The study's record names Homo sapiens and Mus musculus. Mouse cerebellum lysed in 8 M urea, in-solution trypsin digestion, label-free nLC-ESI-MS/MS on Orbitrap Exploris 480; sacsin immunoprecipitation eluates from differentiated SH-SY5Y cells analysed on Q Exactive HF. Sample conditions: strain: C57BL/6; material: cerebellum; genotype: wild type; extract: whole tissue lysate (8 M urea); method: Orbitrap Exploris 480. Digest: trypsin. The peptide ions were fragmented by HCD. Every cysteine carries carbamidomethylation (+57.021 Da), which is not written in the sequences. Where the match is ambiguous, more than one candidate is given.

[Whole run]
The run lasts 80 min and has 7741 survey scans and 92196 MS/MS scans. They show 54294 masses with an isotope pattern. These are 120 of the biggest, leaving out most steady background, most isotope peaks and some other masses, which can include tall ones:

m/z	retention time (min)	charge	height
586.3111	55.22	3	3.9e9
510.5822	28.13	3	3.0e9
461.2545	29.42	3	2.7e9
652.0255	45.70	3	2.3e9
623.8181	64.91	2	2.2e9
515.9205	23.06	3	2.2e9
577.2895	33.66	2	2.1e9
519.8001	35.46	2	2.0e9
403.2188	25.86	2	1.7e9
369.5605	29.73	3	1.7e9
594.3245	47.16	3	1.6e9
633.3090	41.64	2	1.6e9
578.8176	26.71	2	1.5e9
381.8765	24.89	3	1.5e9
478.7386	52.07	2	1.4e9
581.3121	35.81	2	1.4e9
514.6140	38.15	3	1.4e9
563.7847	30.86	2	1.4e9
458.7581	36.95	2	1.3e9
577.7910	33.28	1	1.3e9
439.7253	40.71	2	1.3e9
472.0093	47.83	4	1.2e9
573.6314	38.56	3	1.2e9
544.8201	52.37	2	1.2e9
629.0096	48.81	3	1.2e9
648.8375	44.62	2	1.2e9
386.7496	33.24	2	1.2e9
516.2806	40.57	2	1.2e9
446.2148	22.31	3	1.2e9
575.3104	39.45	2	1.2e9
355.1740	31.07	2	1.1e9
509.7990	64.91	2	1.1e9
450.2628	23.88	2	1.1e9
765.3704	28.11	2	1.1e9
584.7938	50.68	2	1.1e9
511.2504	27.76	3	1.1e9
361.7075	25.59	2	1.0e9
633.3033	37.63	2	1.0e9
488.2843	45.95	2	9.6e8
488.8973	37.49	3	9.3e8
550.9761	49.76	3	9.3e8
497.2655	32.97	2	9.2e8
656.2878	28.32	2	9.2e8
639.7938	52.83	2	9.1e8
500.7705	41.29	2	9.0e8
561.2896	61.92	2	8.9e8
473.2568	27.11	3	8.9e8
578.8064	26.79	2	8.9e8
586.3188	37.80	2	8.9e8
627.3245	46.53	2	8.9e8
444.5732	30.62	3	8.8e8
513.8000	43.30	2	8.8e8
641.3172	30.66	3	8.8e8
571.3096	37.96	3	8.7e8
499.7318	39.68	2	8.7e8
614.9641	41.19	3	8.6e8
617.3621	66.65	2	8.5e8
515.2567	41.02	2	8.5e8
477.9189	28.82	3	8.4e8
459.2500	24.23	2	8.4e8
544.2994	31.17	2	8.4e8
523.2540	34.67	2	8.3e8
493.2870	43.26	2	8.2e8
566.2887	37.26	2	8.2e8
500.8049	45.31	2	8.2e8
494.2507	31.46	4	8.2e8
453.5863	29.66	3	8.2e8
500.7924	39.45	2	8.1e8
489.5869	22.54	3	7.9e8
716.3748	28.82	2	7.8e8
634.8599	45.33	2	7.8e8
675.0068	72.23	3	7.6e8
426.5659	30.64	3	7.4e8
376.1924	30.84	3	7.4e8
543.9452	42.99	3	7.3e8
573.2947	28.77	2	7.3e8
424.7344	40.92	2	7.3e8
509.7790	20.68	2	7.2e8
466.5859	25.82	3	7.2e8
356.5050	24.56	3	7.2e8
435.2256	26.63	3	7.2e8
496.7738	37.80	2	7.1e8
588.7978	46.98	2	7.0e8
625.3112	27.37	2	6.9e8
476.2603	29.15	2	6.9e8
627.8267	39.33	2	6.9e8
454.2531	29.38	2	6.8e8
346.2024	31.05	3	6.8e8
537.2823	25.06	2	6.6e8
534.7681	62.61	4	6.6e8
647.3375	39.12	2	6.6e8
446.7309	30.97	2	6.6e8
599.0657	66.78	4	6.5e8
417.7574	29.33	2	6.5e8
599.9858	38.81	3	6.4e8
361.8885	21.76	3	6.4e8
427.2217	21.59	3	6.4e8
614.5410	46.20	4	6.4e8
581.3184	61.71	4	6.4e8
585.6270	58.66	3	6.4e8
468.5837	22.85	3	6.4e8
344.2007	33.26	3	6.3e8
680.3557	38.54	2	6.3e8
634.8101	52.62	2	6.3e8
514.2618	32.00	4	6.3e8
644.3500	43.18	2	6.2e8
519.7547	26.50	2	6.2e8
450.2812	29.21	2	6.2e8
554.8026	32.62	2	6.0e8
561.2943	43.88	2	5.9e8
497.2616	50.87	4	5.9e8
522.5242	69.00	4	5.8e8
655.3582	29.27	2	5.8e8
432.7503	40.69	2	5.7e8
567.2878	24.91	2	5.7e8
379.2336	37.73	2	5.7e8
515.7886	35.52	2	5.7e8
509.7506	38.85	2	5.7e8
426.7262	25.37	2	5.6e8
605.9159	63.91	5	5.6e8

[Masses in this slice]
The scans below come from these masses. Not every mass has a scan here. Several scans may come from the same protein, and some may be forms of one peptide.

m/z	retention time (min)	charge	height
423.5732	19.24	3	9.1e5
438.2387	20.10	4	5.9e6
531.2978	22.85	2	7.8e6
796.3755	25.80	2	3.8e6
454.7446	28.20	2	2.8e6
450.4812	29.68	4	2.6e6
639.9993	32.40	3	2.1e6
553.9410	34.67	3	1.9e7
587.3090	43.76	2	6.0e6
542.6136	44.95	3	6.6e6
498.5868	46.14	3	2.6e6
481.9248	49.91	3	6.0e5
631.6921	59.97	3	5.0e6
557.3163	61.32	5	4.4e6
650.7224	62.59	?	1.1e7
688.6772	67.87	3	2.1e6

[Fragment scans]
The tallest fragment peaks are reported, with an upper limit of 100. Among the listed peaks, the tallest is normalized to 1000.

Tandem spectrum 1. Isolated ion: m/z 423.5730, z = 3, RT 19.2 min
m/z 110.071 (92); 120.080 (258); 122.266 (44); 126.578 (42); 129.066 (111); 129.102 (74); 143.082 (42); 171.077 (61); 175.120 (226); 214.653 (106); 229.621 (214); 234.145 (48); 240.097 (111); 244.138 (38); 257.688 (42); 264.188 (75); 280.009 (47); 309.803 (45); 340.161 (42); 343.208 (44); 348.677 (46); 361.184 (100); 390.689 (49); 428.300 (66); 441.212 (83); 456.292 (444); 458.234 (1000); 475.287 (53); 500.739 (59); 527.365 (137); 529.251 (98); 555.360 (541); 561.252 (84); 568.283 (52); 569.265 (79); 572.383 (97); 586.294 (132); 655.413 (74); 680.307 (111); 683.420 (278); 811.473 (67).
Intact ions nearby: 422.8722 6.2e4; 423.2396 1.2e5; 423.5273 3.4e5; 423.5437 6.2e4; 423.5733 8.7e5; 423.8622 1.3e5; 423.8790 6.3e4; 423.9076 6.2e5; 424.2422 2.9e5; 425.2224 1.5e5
Best candidate: SRVIVQQPGER (99%)
Fragment ions: 175.120 y1, 229.621 y4^2, 244.138 b2, 343.208 b3, 348.677 y6-H2O^2, 361.184 y3, 428.300 a4, 441.212 y4-NH3, 456.292 b4, 458.234 y4, 527.365 a5, 555.360 b5, 568.283 y5-H2O, 569.265 y5-NH3, 586.294 y5, 683.420 b6, 811.473 b7

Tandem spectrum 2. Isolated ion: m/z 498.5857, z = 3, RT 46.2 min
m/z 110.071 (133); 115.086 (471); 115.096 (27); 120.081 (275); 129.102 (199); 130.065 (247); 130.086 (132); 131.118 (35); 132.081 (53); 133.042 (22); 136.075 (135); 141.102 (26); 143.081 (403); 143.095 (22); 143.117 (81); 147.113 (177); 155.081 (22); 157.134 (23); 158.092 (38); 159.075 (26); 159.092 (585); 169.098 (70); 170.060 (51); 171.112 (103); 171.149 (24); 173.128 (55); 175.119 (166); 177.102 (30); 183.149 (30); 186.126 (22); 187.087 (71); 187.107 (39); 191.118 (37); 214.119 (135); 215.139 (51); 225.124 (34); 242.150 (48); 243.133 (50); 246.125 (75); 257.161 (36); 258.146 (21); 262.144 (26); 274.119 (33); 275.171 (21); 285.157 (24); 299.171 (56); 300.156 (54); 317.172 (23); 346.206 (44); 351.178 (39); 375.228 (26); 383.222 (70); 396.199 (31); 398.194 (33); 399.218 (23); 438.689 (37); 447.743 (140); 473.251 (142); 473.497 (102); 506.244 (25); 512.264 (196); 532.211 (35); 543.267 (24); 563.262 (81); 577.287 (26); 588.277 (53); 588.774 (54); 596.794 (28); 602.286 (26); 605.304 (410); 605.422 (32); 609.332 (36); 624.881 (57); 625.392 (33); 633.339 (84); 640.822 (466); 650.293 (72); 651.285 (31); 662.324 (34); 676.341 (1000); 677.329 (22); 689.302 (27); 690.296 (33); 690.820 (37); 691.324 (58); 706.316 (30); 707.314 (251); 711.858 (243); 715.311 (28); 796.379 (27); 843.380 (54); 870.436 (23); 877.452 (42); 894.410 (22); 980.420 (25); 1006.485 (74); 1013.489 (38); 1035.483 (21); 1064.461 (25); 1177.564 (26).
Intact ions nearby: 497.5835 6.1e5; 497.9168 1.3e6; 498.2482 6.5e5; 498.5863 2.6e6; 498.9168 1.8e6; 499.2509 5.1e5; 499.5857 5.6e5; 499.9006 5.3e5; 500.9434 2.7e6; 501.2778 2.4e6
Best candidate: AAAAWEERFSSLR (99%)
Fragment ions: 115.086 a2, 120.081 imm(F), 143.081 b2, 158.092 y1-NH3, 159.092 imm(W), 175.119 y1, 186.126 a3, 214.119 b3, 257.161 a4, 285.157 b4, 383.222 y6^2, 447.743 y7^2, 512.264 y8^2, 596.794 y9-NH3^2, 605.304 y9^2, 609.332 y5, 640.822 y10^2, 676.341 y11^2, 711.858 y12^2, 877.452 y7-NH3

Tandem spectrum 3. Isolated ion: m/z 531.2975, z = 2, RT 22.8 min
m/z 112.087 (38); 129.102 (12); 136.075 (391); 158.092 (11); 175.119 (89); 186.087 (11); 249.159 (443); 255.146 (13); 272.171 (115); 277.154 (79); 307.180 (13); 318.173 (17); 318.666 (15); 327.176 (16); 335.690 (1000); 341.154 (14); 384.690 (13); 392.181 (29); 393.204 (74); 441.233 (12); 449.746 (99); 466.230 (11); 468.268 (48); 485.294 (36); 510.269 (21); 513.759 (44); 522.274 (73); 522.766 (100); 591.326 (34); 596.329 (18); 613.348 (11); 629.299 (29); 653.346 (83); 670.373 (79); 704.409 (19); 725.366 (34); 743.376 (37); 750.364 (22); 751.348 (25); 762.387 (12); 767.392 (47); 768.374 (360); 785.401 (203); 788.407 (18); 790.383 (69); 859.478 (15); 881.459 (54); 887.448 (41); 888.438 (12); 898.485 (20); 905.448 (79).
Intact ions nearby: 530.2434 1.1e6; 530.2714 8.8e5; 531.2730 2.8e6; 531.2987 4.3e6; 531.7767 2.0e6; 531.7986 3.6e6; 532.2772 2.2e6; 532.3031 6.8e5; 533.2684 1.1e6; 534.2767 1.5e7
Best candidate: SGGRLPYGVR (90%)
Fragment ions: 112.087 imm(R-NH3), 136.075 imm(Y), 158.092 y1-NH3, 175.119 y1, 341.154 b4-NH3, 591.326 y5, 704.409 y6, 788.407 b8

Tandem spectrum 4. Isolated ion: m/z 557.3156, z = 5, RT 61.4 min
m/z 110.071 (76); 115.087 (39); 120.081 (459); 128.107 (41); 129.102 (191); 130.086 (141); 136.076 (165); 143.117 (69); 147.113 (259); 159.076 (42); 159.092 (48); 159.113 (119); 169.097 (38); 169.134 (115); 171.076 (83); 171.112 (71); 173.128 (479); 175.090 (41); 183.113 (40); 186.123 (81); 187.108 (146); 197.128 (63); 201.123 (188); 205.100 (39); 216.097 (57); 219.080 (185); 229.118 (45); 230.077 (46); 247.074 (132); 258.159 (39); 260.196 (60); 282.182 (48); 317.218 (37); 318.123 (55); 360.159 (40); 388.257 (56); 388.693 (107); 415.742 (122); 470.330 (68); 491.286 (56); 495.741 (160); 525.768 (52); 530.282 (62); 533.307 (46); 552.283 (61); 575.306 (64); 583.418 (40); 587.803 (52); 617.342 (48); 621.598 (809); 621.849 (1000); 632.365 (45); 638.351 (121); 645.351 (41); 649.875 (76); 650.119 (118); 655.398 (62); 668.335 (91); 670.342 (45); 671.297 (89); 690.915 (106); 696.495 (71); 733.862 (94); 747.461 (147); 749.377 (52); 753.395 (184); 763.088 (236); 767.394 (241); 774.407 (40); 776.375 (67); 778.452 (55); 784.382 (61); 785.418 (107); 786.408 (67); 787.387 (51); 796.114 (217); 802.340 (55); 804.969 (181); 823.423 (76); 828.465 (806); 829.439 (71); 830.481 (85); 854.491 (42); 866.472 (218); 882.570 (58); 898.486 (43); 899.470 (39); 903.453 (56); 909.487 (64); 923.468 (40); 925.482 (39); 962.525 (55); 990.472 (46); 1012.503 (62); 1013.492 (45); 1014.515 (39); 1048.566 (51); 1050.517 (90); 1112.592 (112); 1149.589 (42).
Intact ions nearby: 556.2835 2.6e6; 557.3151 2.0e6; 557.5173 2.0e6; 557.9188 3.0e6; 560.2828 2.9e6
Best candidate: VSLPVNDRGHVDIALARPLIEEAGLK (99%)
Fragment ions: 110.071 imm(H), 129.102 y1-H2O, 130.086 y1-NH3, 147.113 y1, 159.113 y3^2, 169.097 b2-H2O, 187.108 b2, 260.196 y2, 282.182 b3-H2O, 317.218 y3, 388.257 y4, 655.398 y12^2, 690.915 y13^2, 747.461 y14^2, 763.088 y21^3, 785.418 b15-NH3^2, 796.114 y22^3, 804.969 y15^2, 828.465 y23^3, 829.439 b16^2, 854.491 y16^2, 898.486 b17-H2O^2
Likely interfering peptide: VTMWVFEEDIGGRK (3+), giving 201.123 b2, 774.407 y7, 903.453 y8, 1050.517 y9, 1149.589 y10

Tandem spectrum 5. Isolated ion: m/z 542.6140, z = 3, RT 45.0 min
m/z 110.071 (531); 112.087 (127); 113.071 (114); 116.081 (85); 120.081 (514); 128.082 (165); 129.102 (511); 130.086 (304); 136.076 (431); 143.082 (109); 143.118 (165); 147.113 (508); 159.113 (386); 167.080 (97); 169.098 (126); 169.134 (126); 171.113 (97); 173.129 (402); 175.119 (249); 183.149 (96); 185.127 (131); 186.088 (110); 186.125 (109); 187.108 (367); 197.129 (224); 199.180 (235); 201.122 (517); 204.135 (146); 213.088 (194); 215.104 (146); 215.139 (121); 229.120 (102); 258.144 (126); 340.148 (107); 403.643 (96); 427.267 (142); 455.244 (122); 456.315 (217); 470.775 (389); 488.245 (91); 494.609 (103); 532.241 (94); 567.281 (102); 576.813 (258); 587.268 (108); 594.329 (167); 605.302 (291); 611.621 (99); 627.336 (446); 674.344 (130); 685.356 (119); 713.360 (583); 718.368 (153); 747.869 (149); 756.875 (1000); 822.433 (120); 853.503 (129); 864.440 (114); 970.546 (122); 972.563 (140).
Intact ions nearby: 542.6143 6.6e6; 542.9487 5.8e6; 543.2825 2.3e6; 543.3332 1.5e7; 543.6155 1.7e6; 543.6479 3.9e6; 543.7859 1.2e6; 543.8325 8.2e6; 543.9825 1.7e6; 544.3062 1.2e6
Best candidate: LSGDTPDVFISYRR (95%)
Fragment ions: 112.087 imm(R-NH3), 120.081 imm(F), 136.076 imm(Y), 173.129 a2, 175.119 y1, 201.122 b2, 258.144 b3, 470.775 y7^2, 576.813 y9^2, 627.336 y10^2, 713.360 y12^2, 747.869 y13-H2O^2, 756.875 y13^2

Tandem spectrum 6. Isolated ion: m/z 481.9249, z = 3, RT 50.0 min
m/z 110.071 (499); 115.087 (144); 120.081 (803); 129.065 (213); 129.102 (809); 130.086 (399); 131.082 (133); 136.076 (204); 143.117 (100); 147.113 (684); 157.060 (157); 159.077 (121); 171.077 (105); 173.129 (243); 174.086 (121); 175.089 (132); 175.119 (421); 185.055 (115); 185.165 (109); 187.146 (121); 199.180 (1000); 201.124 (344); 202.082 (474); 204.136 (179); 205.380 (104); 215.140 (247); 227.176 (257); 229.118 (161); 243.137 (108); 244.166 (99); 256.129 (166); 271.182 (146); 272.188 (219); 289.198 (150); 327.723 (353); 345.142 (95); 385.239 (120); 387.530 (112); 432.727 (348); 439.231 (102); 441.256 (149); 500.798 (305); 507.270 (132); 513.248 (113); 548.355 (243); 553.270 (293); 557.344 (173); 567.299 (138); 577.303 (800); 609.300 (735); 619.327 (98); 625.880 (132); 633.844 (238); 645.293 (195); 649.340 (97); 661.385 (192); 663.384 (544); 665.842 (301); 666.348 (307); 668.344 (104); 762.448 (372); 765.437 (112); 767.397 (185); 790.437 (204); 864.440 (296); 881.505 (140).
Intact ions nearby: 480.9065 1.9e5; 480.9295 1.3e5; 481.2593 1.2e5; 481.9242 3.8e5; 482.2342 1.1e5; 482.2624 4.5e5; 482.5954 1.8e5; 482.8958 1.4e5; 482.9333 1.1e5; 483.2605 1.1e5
Best candidate: LLGM(+15.99)EDDIPLRR (99%)
Fragment ions: 175.119 y1, 199.180 a2, 227.176 b2, 271.182 y4^2, 327.723 y5^2, 385.239 y6^2, 387.530 y9^3, 507.270 y8^2, 577.303 y10-CH4SO^2, 609.300 y10^2, 633.844 y11-CH4SO^2, 665.842 y11^2, 666.348 y11^2 isotope

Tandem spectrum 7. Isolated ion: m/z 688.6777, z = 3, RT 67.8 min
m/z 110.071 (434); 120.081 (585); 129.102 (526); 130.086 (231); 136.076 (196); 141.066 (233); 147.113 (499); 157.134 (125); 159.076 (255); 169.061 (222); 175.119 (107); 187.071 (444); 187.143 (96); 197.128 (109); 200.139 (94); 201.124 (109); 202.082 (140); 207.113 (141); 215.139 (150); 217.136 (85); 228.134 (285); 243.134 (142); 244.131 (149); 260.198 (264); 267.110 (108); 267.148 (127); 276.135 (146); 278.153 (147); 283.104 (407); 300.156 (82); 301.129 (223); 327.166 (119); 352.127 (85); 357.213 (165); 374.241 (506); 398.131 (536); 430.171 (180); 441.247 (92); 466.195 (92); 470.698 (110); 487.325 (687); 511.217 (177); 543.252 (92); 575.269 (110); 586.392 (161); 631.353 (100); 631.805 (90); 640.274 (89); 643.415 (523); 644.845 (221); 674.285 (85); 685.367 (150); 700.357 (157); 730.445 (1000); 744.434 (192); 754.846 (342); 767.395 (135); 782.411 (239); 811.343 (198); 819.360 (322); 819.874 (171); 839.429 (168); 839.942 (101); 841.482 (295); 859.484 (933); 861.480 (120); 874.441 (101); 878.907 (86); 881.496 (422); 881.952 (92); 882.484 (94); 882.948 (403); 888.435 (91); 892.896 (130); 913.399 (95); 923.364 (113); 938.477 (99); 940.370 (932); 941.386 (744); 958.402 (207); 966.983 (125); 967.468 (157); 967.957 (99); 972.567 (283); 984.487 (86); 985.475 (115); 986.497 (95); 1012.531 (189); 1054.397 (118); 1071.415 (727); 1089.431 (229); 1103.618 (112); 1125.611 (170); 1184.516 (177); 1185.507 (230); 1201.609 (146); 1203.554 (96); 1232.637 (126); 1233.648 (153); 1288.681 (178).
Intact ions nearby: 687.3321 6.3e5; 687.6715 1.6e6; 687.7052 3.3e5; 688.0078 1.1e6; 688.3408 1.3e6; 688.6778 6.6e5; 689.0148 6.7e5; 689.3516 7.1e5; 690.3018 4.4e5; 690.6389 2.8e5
Best candidate: GEISNFQYLMHLNTLAGR (90%)
Fragment ions: 110.071 imm(H), 120.081 imm(F), 136.076 imm(Y), 159.076 a2, 169.061 b2-H2O, 175.119 y1, 187.071 b2, 300.156 b3, 441.247 y8^2, 631.353 y6, 644.845 y11^2, 700.357 y12-NH3^2, 744.434 y7, 782.411 y13^2, 839.429 y14^2, 874.441 y15-NH3^2, 881.496 y8, 882.948 y15^2, 1012.531 y9, 1125.611 y10, 1288.681 y11

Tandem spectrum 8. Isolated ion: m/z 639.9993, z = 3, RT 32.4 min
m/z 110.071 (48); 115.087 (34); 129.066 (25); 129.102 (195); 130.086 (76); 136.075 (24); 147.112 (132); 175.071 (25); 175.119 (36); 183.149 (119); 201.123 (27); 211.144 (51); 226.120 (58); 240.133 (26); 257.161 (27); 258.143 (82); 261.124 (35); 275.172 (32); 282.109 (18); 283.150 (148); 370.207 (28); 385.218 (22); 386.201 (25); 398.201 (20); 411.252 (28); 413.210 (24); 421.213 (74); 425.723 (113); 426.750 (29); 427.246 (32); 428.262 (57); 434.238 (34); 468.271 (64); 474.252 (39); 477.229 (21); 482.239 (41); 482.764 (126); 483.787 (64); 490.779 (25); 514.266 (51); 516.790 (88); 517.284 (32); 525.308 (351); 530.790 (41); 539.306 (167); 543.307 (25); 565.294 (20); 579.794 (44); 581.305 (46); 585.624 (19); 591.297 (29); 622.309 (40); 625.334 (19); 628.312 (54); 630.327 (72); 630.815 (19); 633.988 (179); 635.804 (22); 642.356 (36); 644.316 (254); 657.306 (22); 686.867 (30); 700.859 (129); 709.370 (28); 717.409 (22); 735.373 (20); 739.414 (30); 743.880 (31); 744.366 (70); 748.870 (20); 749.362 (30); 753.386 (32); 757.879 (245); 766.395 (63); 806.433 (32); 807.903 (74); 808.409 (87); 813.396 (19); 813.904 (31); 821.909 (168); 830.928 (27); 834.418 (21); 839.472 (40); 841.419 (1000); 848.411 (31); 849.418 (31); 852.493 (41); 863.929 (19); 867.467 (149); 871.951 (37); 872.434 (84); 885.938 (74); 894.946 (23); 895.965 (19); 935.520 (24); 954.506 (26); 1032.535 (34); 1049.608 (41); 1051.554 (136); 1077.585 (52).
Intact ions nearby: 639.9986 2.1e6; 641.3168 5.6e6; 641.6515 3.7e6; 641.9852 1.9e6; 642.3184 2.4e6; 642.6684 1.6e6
Best candidate: RHRDFLTTMELNQQK as its M+1 isotope (99%)
Fragment ions: 110.071 imm(H), 129.102 y1-H2O, 130.086 y1-NH3, 147.112 y1, 257.161 y2-H2O, 258.143 y2-NH3, 275.172 y2, 283.150 b4^2, 385.218 y3-H2O, 386.201 y3-NH3, 565.294 b4, 579.794 b9^2, 633.988 parent-NH3^3, 635.804 b10-NH3^2, 644.316 b10^2, 700.859 b11^2, 748.870 b12-H2O^2, 749.362 b12-NH3^2, 757.879 b12^2, 813.396 b13-NH3^2, 813.904 b13-NH3^2 isotope, 821.909 b13^2, 872.434 y7-H2O, 885.938 b14^2

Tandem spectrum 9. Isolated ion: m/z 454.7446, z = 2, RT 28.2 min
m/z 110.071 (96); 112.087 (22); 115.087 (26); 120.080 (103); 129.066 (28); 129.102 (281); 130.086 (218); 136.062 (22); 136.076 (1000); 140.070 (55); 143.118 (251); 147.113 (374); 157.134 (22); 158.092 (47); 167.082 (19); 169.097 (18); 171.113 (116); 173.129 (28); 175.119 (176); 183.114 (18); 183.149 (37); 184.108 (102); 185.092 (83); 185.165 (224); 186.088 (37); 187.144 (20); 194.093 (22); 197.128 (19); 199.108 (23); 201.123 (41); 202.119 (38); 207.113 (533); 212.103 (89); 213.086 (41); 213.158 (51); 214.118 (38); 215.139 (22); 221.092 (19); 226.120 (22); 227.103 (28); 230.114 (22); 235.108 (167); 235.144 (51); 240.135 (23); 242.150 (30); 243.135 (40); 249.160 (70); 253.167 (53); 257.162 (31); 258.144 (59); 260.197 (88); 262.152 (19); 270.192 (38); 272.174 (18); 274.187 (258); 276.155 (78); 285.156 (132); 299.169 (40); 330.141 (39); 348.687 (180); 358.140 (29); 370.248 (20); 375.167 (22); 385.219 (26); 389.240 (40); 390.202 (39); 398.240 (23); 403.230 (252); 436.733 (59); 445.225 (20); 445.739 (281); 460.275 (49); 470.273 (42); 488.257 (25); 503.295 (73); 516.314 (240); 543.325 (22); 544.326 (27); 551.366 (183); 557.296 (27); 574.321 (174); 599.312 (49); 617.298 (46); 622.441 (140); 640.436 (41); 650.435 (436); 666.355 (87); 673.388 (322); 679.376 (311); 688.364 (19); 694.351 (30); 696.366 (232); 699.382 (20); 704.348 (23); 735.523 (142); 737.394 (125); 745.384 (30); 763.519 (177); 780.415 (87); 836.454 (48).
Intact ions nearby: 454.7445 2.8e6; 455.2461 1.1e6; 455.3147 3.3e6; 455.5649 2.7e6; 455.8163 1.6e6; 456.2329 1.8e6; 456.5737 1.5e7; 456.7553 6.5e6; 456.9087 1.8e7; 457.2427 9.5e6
Best candidate: QTYLEVR (99%)
Fragment ions: 112.087 imm(R-NH3), 136.076 imm(Y), 158.092 y1-NH3, 175.119 y1, 202.119 a2, 212.103 b2-H2O, 213.086 b2-NH3, 230.114 b2, 257.162 y2-NH3, 274.187 y2, 375.167 b3-H2O, 385.219 y3-H2O, 403.230 y3, 445.739 parent-H2O^2, 516.314 y4, 617.298 b5-H2O, 679.376 y5

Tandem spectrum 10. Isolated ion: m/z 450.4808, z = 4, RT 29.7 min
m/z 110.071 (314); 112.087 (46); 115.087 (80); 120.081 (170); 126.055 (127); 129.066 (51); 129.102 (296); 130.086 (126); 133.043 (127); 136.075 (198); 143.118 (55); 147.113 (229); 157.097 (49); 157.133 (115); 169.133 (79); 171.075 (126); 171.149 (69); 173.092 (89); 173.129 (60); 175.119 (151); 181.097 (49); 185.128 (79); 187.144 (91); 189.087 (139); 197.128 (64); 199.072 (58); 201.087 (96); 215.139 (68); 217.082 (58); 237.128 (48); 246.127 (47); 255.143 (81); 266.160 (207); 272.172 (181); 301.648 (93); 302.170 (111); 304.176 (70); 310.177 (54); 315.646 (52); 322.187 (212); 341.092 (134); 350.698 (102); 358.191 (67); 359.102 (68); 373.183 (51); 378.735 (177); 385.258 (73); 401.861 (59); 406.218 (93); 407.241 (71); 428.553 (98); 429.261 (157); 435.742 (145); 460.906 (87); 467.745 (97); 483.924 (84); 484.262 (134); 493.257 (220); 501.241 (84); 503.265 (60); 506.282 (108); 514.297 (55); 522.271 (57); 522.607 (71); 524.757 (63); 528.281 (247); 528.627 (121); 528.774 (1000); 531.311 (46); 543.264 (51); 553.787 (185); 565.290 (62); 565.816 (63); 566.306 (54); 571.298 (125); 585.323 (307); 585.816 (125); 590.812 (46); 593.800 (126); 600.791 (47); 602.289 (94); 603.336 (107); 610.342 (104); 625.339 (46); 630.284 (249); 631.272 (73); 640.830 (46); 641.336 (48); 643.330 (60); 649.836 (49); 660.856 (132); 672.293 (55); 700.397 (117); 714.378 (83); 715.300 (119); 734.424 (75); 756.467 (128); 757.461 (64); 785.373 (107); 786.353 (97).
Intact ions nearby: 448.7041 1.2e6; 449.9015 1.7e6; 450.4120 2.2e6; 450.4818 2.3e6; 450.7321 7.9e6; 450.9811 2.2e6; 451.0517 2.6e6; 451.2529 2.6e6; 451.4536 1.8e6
Best candidate: SERQELADRAEELPR (99%)
Fragment ions: 112.087 imm(R-NH3), 175.119 y1, 189.087 a2, 199.072 b2-H2O, 217.082 b2, 255.143 y2-NH3, 272.172 y2, 315.646 b5^2, 373.183 b3, 385.258 y3, 435.742 y7^2, 493.257 y8^2, 501.241 b4, 514.297 y4, 528.281 y13^3, 528.774 y9^2, 571.298 y14^3, 585.323 y10^2, 602.289 a5, 630.284 b5, 640.830 y11-H2O^2, 641.336 y11-H2O^2 isotope, 649.836 y11^2, 714.378 y6

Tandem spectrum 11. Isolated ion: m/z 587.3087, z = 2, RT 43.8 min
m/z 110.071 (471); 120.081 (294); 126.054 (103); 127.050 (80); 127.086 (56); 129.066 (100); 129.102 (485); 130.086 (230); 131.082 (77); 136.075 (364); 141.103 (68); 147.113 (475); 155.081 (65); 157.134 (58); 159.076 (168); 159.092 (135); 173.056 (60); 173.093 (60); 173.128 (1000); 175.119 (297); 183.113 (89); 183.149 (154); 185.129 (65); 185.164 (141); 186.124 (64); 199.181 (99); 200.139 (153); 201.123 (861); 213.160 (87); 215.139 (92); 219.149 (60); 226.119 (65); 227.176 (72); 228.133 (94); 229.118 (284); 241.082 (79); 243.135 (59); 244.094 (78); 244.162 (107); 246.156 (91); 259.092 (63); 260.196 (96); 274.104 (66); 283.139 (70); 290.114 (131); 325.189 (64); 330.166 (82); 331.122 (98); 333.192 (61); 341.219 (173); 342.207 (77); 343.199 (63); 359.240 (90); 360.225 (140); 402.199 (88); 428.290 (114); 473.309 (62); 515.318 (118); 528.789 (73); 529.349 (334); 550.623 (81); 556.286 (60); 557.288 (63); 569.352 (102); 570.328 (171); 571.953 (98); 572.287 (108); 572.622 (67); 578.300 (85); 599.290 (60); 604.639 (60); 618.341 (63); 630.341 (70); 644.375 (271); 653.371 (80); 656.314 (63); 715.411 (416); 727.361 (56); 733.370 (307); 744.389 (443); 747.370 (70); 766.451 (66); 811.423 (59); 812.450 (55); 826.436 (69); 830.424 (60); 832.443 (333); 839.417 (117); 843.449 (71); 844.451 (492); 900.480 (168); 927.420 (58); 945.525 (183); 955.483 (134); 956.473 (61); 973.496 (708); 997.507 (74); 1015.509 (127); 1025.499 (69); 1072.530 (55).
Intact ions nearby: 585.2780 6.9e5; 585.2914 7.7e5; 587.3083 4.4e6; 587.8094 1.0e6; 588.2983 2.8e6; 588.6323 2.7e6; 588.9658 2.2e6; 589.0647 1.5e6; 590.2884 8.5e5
Best candidate: SLEEADGLLAR (99%)
Fragment ions: 173.128 a2, 175.119 y1, 183.113 b2-H2O, 201.123 b2, 244.094 internal-ADG, 246.156 y2, 330.166 b3, 359.240 y3, 529.349 y5, 578.300 parent-H2O^2, 644.375 y6, 715.411 y7, 826.436 y8-H2O, 844.451 y8, 955.483 y9-H2O, 956.473 y9-NH3, 973.496 y9

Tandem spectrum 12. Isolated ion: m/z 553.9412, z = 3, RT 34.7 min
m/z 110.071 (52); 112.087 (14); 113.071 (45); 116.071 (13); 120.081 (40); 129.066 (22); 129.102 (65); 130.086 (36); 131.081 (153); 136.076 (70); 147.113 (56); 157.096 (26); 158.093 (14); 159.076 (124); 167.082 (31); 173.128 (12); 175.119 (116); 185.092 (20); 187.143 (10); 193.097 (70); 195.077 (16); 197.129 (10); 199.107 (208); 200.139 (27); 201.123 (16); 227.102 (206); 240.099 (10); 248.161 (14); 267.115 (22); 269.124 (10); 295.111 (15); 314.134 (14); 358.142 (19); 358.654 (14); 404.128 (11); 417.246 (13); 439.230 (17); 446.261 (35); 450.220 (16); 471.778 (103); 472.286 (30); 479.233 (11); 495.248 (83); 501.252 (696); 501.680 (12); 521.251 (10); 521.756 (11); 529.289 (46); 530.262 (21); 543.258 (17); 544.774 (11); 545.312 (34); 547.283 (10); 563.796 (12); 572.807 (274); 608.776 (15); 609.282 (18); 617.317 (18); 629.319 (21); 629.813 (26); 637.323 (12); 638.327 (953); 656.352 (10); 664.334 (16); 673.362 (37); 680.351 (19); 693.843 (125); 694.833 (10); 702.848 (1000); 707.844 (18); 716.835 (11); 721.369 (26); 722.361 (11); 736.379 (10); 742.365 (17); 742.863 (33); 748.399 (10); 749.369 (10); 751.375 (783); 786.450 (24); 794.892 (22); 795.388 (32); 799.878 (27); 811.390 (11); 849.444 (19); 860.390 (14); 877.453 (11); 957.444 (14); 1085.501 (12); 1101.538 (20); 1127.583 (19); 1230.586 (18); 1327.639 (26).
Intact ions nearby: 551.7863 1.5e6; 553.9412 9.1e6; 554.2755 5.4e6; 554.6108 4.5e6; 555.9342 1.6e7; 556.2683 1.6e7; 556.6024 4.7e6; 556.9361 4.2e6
Best candidate: ASPEMSDRIQQLER (99%)
Fragment ions: 112.087 imm(R-NH3), 131.081 a2, 157.096 internal-SP-CO, 158.093 y1-NH3, 159.076 b2, 167.082 internal-SP-H2O, 175.119 y1, 185.092 internal-SP, 199.107 internal-PE-CO, 227.102 internal-PE, 314.134 internal-SPE, 358.142 internal-PEM, 417.246 y3, 471.778 y7^2, 501.252 y12^3, 529.289 y8^2, 530.262 y13^3, 563.796 y9-H2O^2, 572.807 y9^2, 629.319 y10-H2O^2, 629.813 y10-NH3^2, 638.327 y10^2, 673.362 y5, 693.843 y11-H2O^2, 702.848 y11^2, 742.365 y12-H2O^2, 742.863 y12-NH3^2, 751.375 y12^2, 786.450 y6, 794.892 y13^2, 795.388 y13^2 isotope, 1127.583 y9-NH3

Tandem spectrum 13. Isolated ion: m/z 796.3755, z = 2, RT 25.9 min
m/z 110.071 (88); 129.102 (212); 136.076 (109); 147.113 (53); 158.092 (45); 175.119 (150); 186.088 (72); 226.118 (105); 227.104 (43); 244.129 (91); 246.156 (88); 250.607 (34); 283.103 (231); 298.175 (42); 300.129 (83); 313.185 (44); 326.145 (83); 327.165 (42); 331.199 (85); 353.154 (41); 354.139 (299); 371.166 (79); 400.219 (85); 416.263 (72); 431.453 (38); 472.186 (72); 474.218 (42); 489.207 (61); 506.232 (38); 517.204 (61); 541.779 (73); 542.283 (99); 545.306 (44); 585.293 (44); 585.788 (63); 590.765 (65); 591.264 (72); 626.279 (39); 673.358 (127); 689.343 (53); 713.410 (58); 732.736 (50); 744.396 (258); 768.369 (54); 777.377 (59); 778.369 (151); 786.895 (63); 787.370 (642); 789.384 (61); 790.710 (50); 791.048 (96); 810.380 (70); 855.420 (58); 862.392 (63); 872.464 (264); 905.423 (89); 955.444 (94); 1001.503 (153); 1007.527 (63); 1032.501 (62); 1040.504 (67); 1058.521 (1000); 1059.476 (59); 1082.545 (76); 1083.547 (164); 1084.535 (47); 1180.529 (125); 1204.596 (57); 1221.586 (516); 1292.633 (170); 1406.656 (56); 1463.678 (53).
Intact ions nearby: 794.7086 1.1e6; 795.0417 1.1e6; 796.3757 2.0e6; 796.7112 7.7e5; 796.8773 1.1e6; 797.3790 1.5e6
Best candidate: QGNAYGEQAQEAVAR (99%)
Fragment ions: 136.076 imm(Y), 158.092 a2, 175.119 y1, 186.088 b2, 246.156 y2, 283.103 b3-NH3, 300.129 b3, 353.154 b4-H2O, 354.139 b4-NH3, 371.166 b4, 416.263 y4, 517.204 b5-NH3, 545.306 y5, 673.358 y6, 744.396 y7, 787.370 parent-H2O^2, 855.420 y8-NH3, 872.464 y8, 1001.503 y9, 1040.504 y10-H2O, 1058.521 y10, 1221.586 y11, 1292.633 y12, 1406.656 y13, 1463.678 y14

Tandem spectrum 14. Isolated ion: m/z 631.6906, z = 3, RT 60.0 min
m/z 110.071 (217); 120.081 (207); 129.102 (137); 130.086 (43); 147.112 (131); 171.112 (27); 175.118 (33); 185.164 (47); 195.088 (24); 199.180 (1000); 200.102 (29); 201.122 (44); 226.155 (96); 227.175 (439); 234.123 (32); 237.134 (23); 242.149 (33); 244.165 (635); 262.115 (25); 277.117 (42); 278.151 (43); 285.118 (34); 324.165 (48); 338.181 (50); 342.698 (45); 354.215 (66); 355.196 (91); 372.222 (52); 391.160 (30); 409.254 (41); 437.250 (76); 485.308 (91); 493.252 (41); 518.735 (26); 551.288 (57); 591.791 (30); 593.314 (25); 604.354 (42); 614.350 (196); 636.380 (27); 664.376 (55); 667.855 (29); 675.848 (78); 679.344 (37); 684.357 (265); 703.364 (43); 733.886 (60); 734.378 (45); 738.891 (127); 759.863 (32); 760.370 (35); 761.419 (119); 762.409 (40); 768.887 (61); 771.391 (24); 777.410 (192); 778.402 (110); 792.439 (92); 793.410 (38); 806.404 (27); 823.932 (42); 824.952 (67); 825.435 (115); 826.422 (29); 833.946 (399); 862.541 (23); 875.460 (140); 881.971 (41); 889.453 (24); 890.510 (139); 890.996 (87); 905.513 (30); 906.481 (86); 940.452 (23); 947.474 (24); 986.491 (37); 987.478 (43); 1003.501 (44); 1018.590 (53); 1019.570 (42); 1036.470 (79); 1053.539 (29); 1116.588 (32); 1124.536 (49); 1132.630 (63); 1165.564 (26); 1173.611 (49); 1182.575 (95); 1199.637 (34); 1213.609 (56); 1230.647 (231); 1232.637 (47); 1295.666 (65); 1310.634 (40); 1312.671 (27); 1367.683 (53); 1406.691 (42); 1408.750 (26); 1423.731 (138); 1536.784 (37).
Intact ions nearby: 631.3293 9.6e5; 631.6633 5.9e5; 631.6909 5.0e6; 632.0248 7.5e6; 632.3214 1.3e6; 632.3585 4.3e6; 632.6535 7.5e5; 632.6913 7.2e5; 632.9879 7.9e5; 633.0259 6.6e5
Best candidate: LLISVHGGLQNFELQPK (99%)
Fragment ions: 110.071 imm(H), 120.081 imm(F), 129.102 y1-H2O, 130.086 y1-NH3, 147.112 y1, 171.112 internal-GL, 195.088 internal-HG, 199.180 a2, 201.122 internal-IS, 226.155 y2-H2O, 227.175 b2, 237.134 internal-VH, 242.149 internal-LQ, 244.165 y2, 277.117 internal-FE, 324.165 internal-SVH, 354.215 y3-H2O, 355.196 y3-NH3, 372.222 y3, 391.160 internal-NFE, 437.250 internal-ISVH, 485.308 y4, 493.252 y8-H2O^2, 614.350 y5, 675.848 y12-NH3^2, 684.357 y12^2, 733.886 y13^2, 761.419 y6, 768.887 y14-NH3^2, 777.410 y14^2, 824.952 y15-H2O^2, 825.435 y15-NH3^2, 833.946 y15^2, 875.460 y7, 881.971 y16-NH3^2, 986.491 y8-NH3, 1003.501 y8, 1018.590 b10, 1116.588 y9, 1132.630 b11, 1173.611 y10, 1213.609 y11-NH3, 1230.647 y11, 1367.683 y12, 1408.750 b13, 1536.784 y14-NH3

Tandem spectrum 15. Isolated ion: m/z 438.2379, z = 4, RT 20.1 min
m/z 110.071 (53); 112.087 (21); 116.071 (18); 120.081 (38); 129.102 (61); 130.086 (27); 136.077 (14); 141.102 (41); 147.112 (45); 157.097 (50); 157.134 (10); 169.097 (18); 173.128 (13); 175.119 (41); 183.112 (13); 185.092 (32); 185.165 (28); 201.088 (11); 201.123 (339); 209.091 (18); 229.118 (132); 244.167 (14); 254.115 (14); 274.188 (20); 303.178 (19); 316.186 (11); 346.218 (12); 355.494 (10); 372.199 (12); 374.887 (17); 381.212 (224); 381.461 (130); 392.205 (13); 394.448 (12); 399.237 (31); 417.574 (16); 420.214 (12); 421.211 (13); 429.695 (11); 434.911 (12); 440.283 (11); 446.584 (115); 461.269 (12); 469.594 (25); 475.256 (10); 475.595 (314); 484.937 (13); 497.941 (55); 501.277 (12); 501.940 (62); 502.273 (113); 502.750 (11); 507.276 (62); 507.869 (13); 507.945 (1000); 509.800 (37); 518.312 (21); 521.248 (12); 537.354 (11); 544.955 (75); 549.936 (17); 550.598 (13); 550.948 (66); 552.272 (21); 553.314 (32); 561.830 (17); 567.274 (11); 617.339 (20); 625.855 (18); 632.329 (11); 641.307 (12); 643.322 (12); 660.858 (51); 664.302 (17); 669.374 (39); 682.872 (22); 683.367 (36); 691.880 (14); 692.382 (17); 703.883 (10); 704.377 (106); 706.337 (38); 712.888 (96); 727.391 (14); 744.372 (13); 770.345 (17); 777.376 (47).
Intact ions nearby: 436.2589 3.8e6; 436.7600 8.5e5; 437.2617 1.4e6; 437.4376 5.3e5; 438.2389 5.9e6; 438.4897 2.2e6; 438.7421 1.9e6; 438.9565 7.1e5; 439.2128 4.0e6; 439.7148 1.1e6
Best candidate: VEPSSQSPGRSPRLPR (90%)
Fragment ions: 112.087 imm(R-NH3), 157.097 internal-PS-CO, 175.119 y1, 185.092 internal-PS, 201.123 a2, 229.118 b2, 374.887 y10^3, 381.212 y14^4, 381.461 y14^4 isotope, 417.574 y11^3, 446.584 y12^3, 461.269 y8-NH3^2, 475.595 y13^3, 507.945 y14^3, 509.800 y9-NH3^2, 518.312 y9^2, 553.314 y10-NH3^2, 561.830 y10^2, 617.339 y11-NH3^2, 625.855 y11^2, 660.858 y12-NH3^2, 669.374 y12^2, 703.883 y13-H2O^2, 704.377 y13-NH3^2, 712.888 y13^2

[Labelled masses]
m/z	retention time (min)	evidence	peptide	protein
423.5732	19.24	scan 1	SRVIVQQPGER	Myo1d
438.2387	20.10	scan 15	VEPSSQSPGRSPRLPR	Erc1
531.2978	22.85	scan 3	SGGRLPYGVR	Erc1
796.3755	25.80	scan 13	QGNAYGEQAQEAVAR	Sptbn4
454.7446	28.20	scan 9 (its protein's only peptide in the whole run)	QTYLEVR	ARHGEF33 (rests on one peptide)
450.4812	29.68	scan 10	SERQELADRAEELPR	Sptbn4
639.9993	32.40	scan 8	RHRDFLTTMELNQQK as its M+1 isotope	Sptbn4
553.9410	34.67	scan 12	ASPEMSDRIQQLER	Erc1
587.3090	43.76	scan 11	SLEEADGLLAR	Sptbn4
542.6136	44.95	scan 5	LSGDTPDVFISYRR	Sarm1
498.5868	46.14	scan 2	AAAAWEERFSSLR	Sptbn4
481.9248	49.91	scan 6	LLGM(+15.99)EDDIPLRR	Trpm3
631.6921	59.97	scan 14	LLISVHGGLQNFELQPK	Trpm3
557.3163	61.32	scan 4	VSLPVNDRGHVDIALARPLIEEAGLK	Wdfy3
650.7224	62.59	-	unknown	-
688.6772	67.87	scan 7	GEISNFQYLMHLNTLAGR	Wdfy3

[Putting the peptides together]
- Scans 2, 8, 10, 11 and 13: 5 peptides of Spectrin beta chain (Sptbn4, Q8VIE5). These scans cover residues 1117-1127, 1236-1250, 1264-1278, 2092-2104 and 2227-2241 of its 2561 residues.
- Scans 3, 12 and 15: 3 peptides of ELKS/Rab6-interacting/CAST family member 1 (Erc1, Q99MI1). These scans cover residues 11-26, 94-103 and 729-742 of its 1120 residues.
- Scans 4 and 7: 2 peptides of WD repeat and FYVE domain-containing protein 3 (Wdfy3, Q6VNB8). These scans cover residues 2220-2245 and 2683-2700 of its 3508 residues.
- Scans 6 and 14: 2 peptides of Transient receptor potential cation channel subfamily M member 3 (Trpm3, J9SQF3). These scans cover residues 182-198 and 622-633 of its 1732 residues.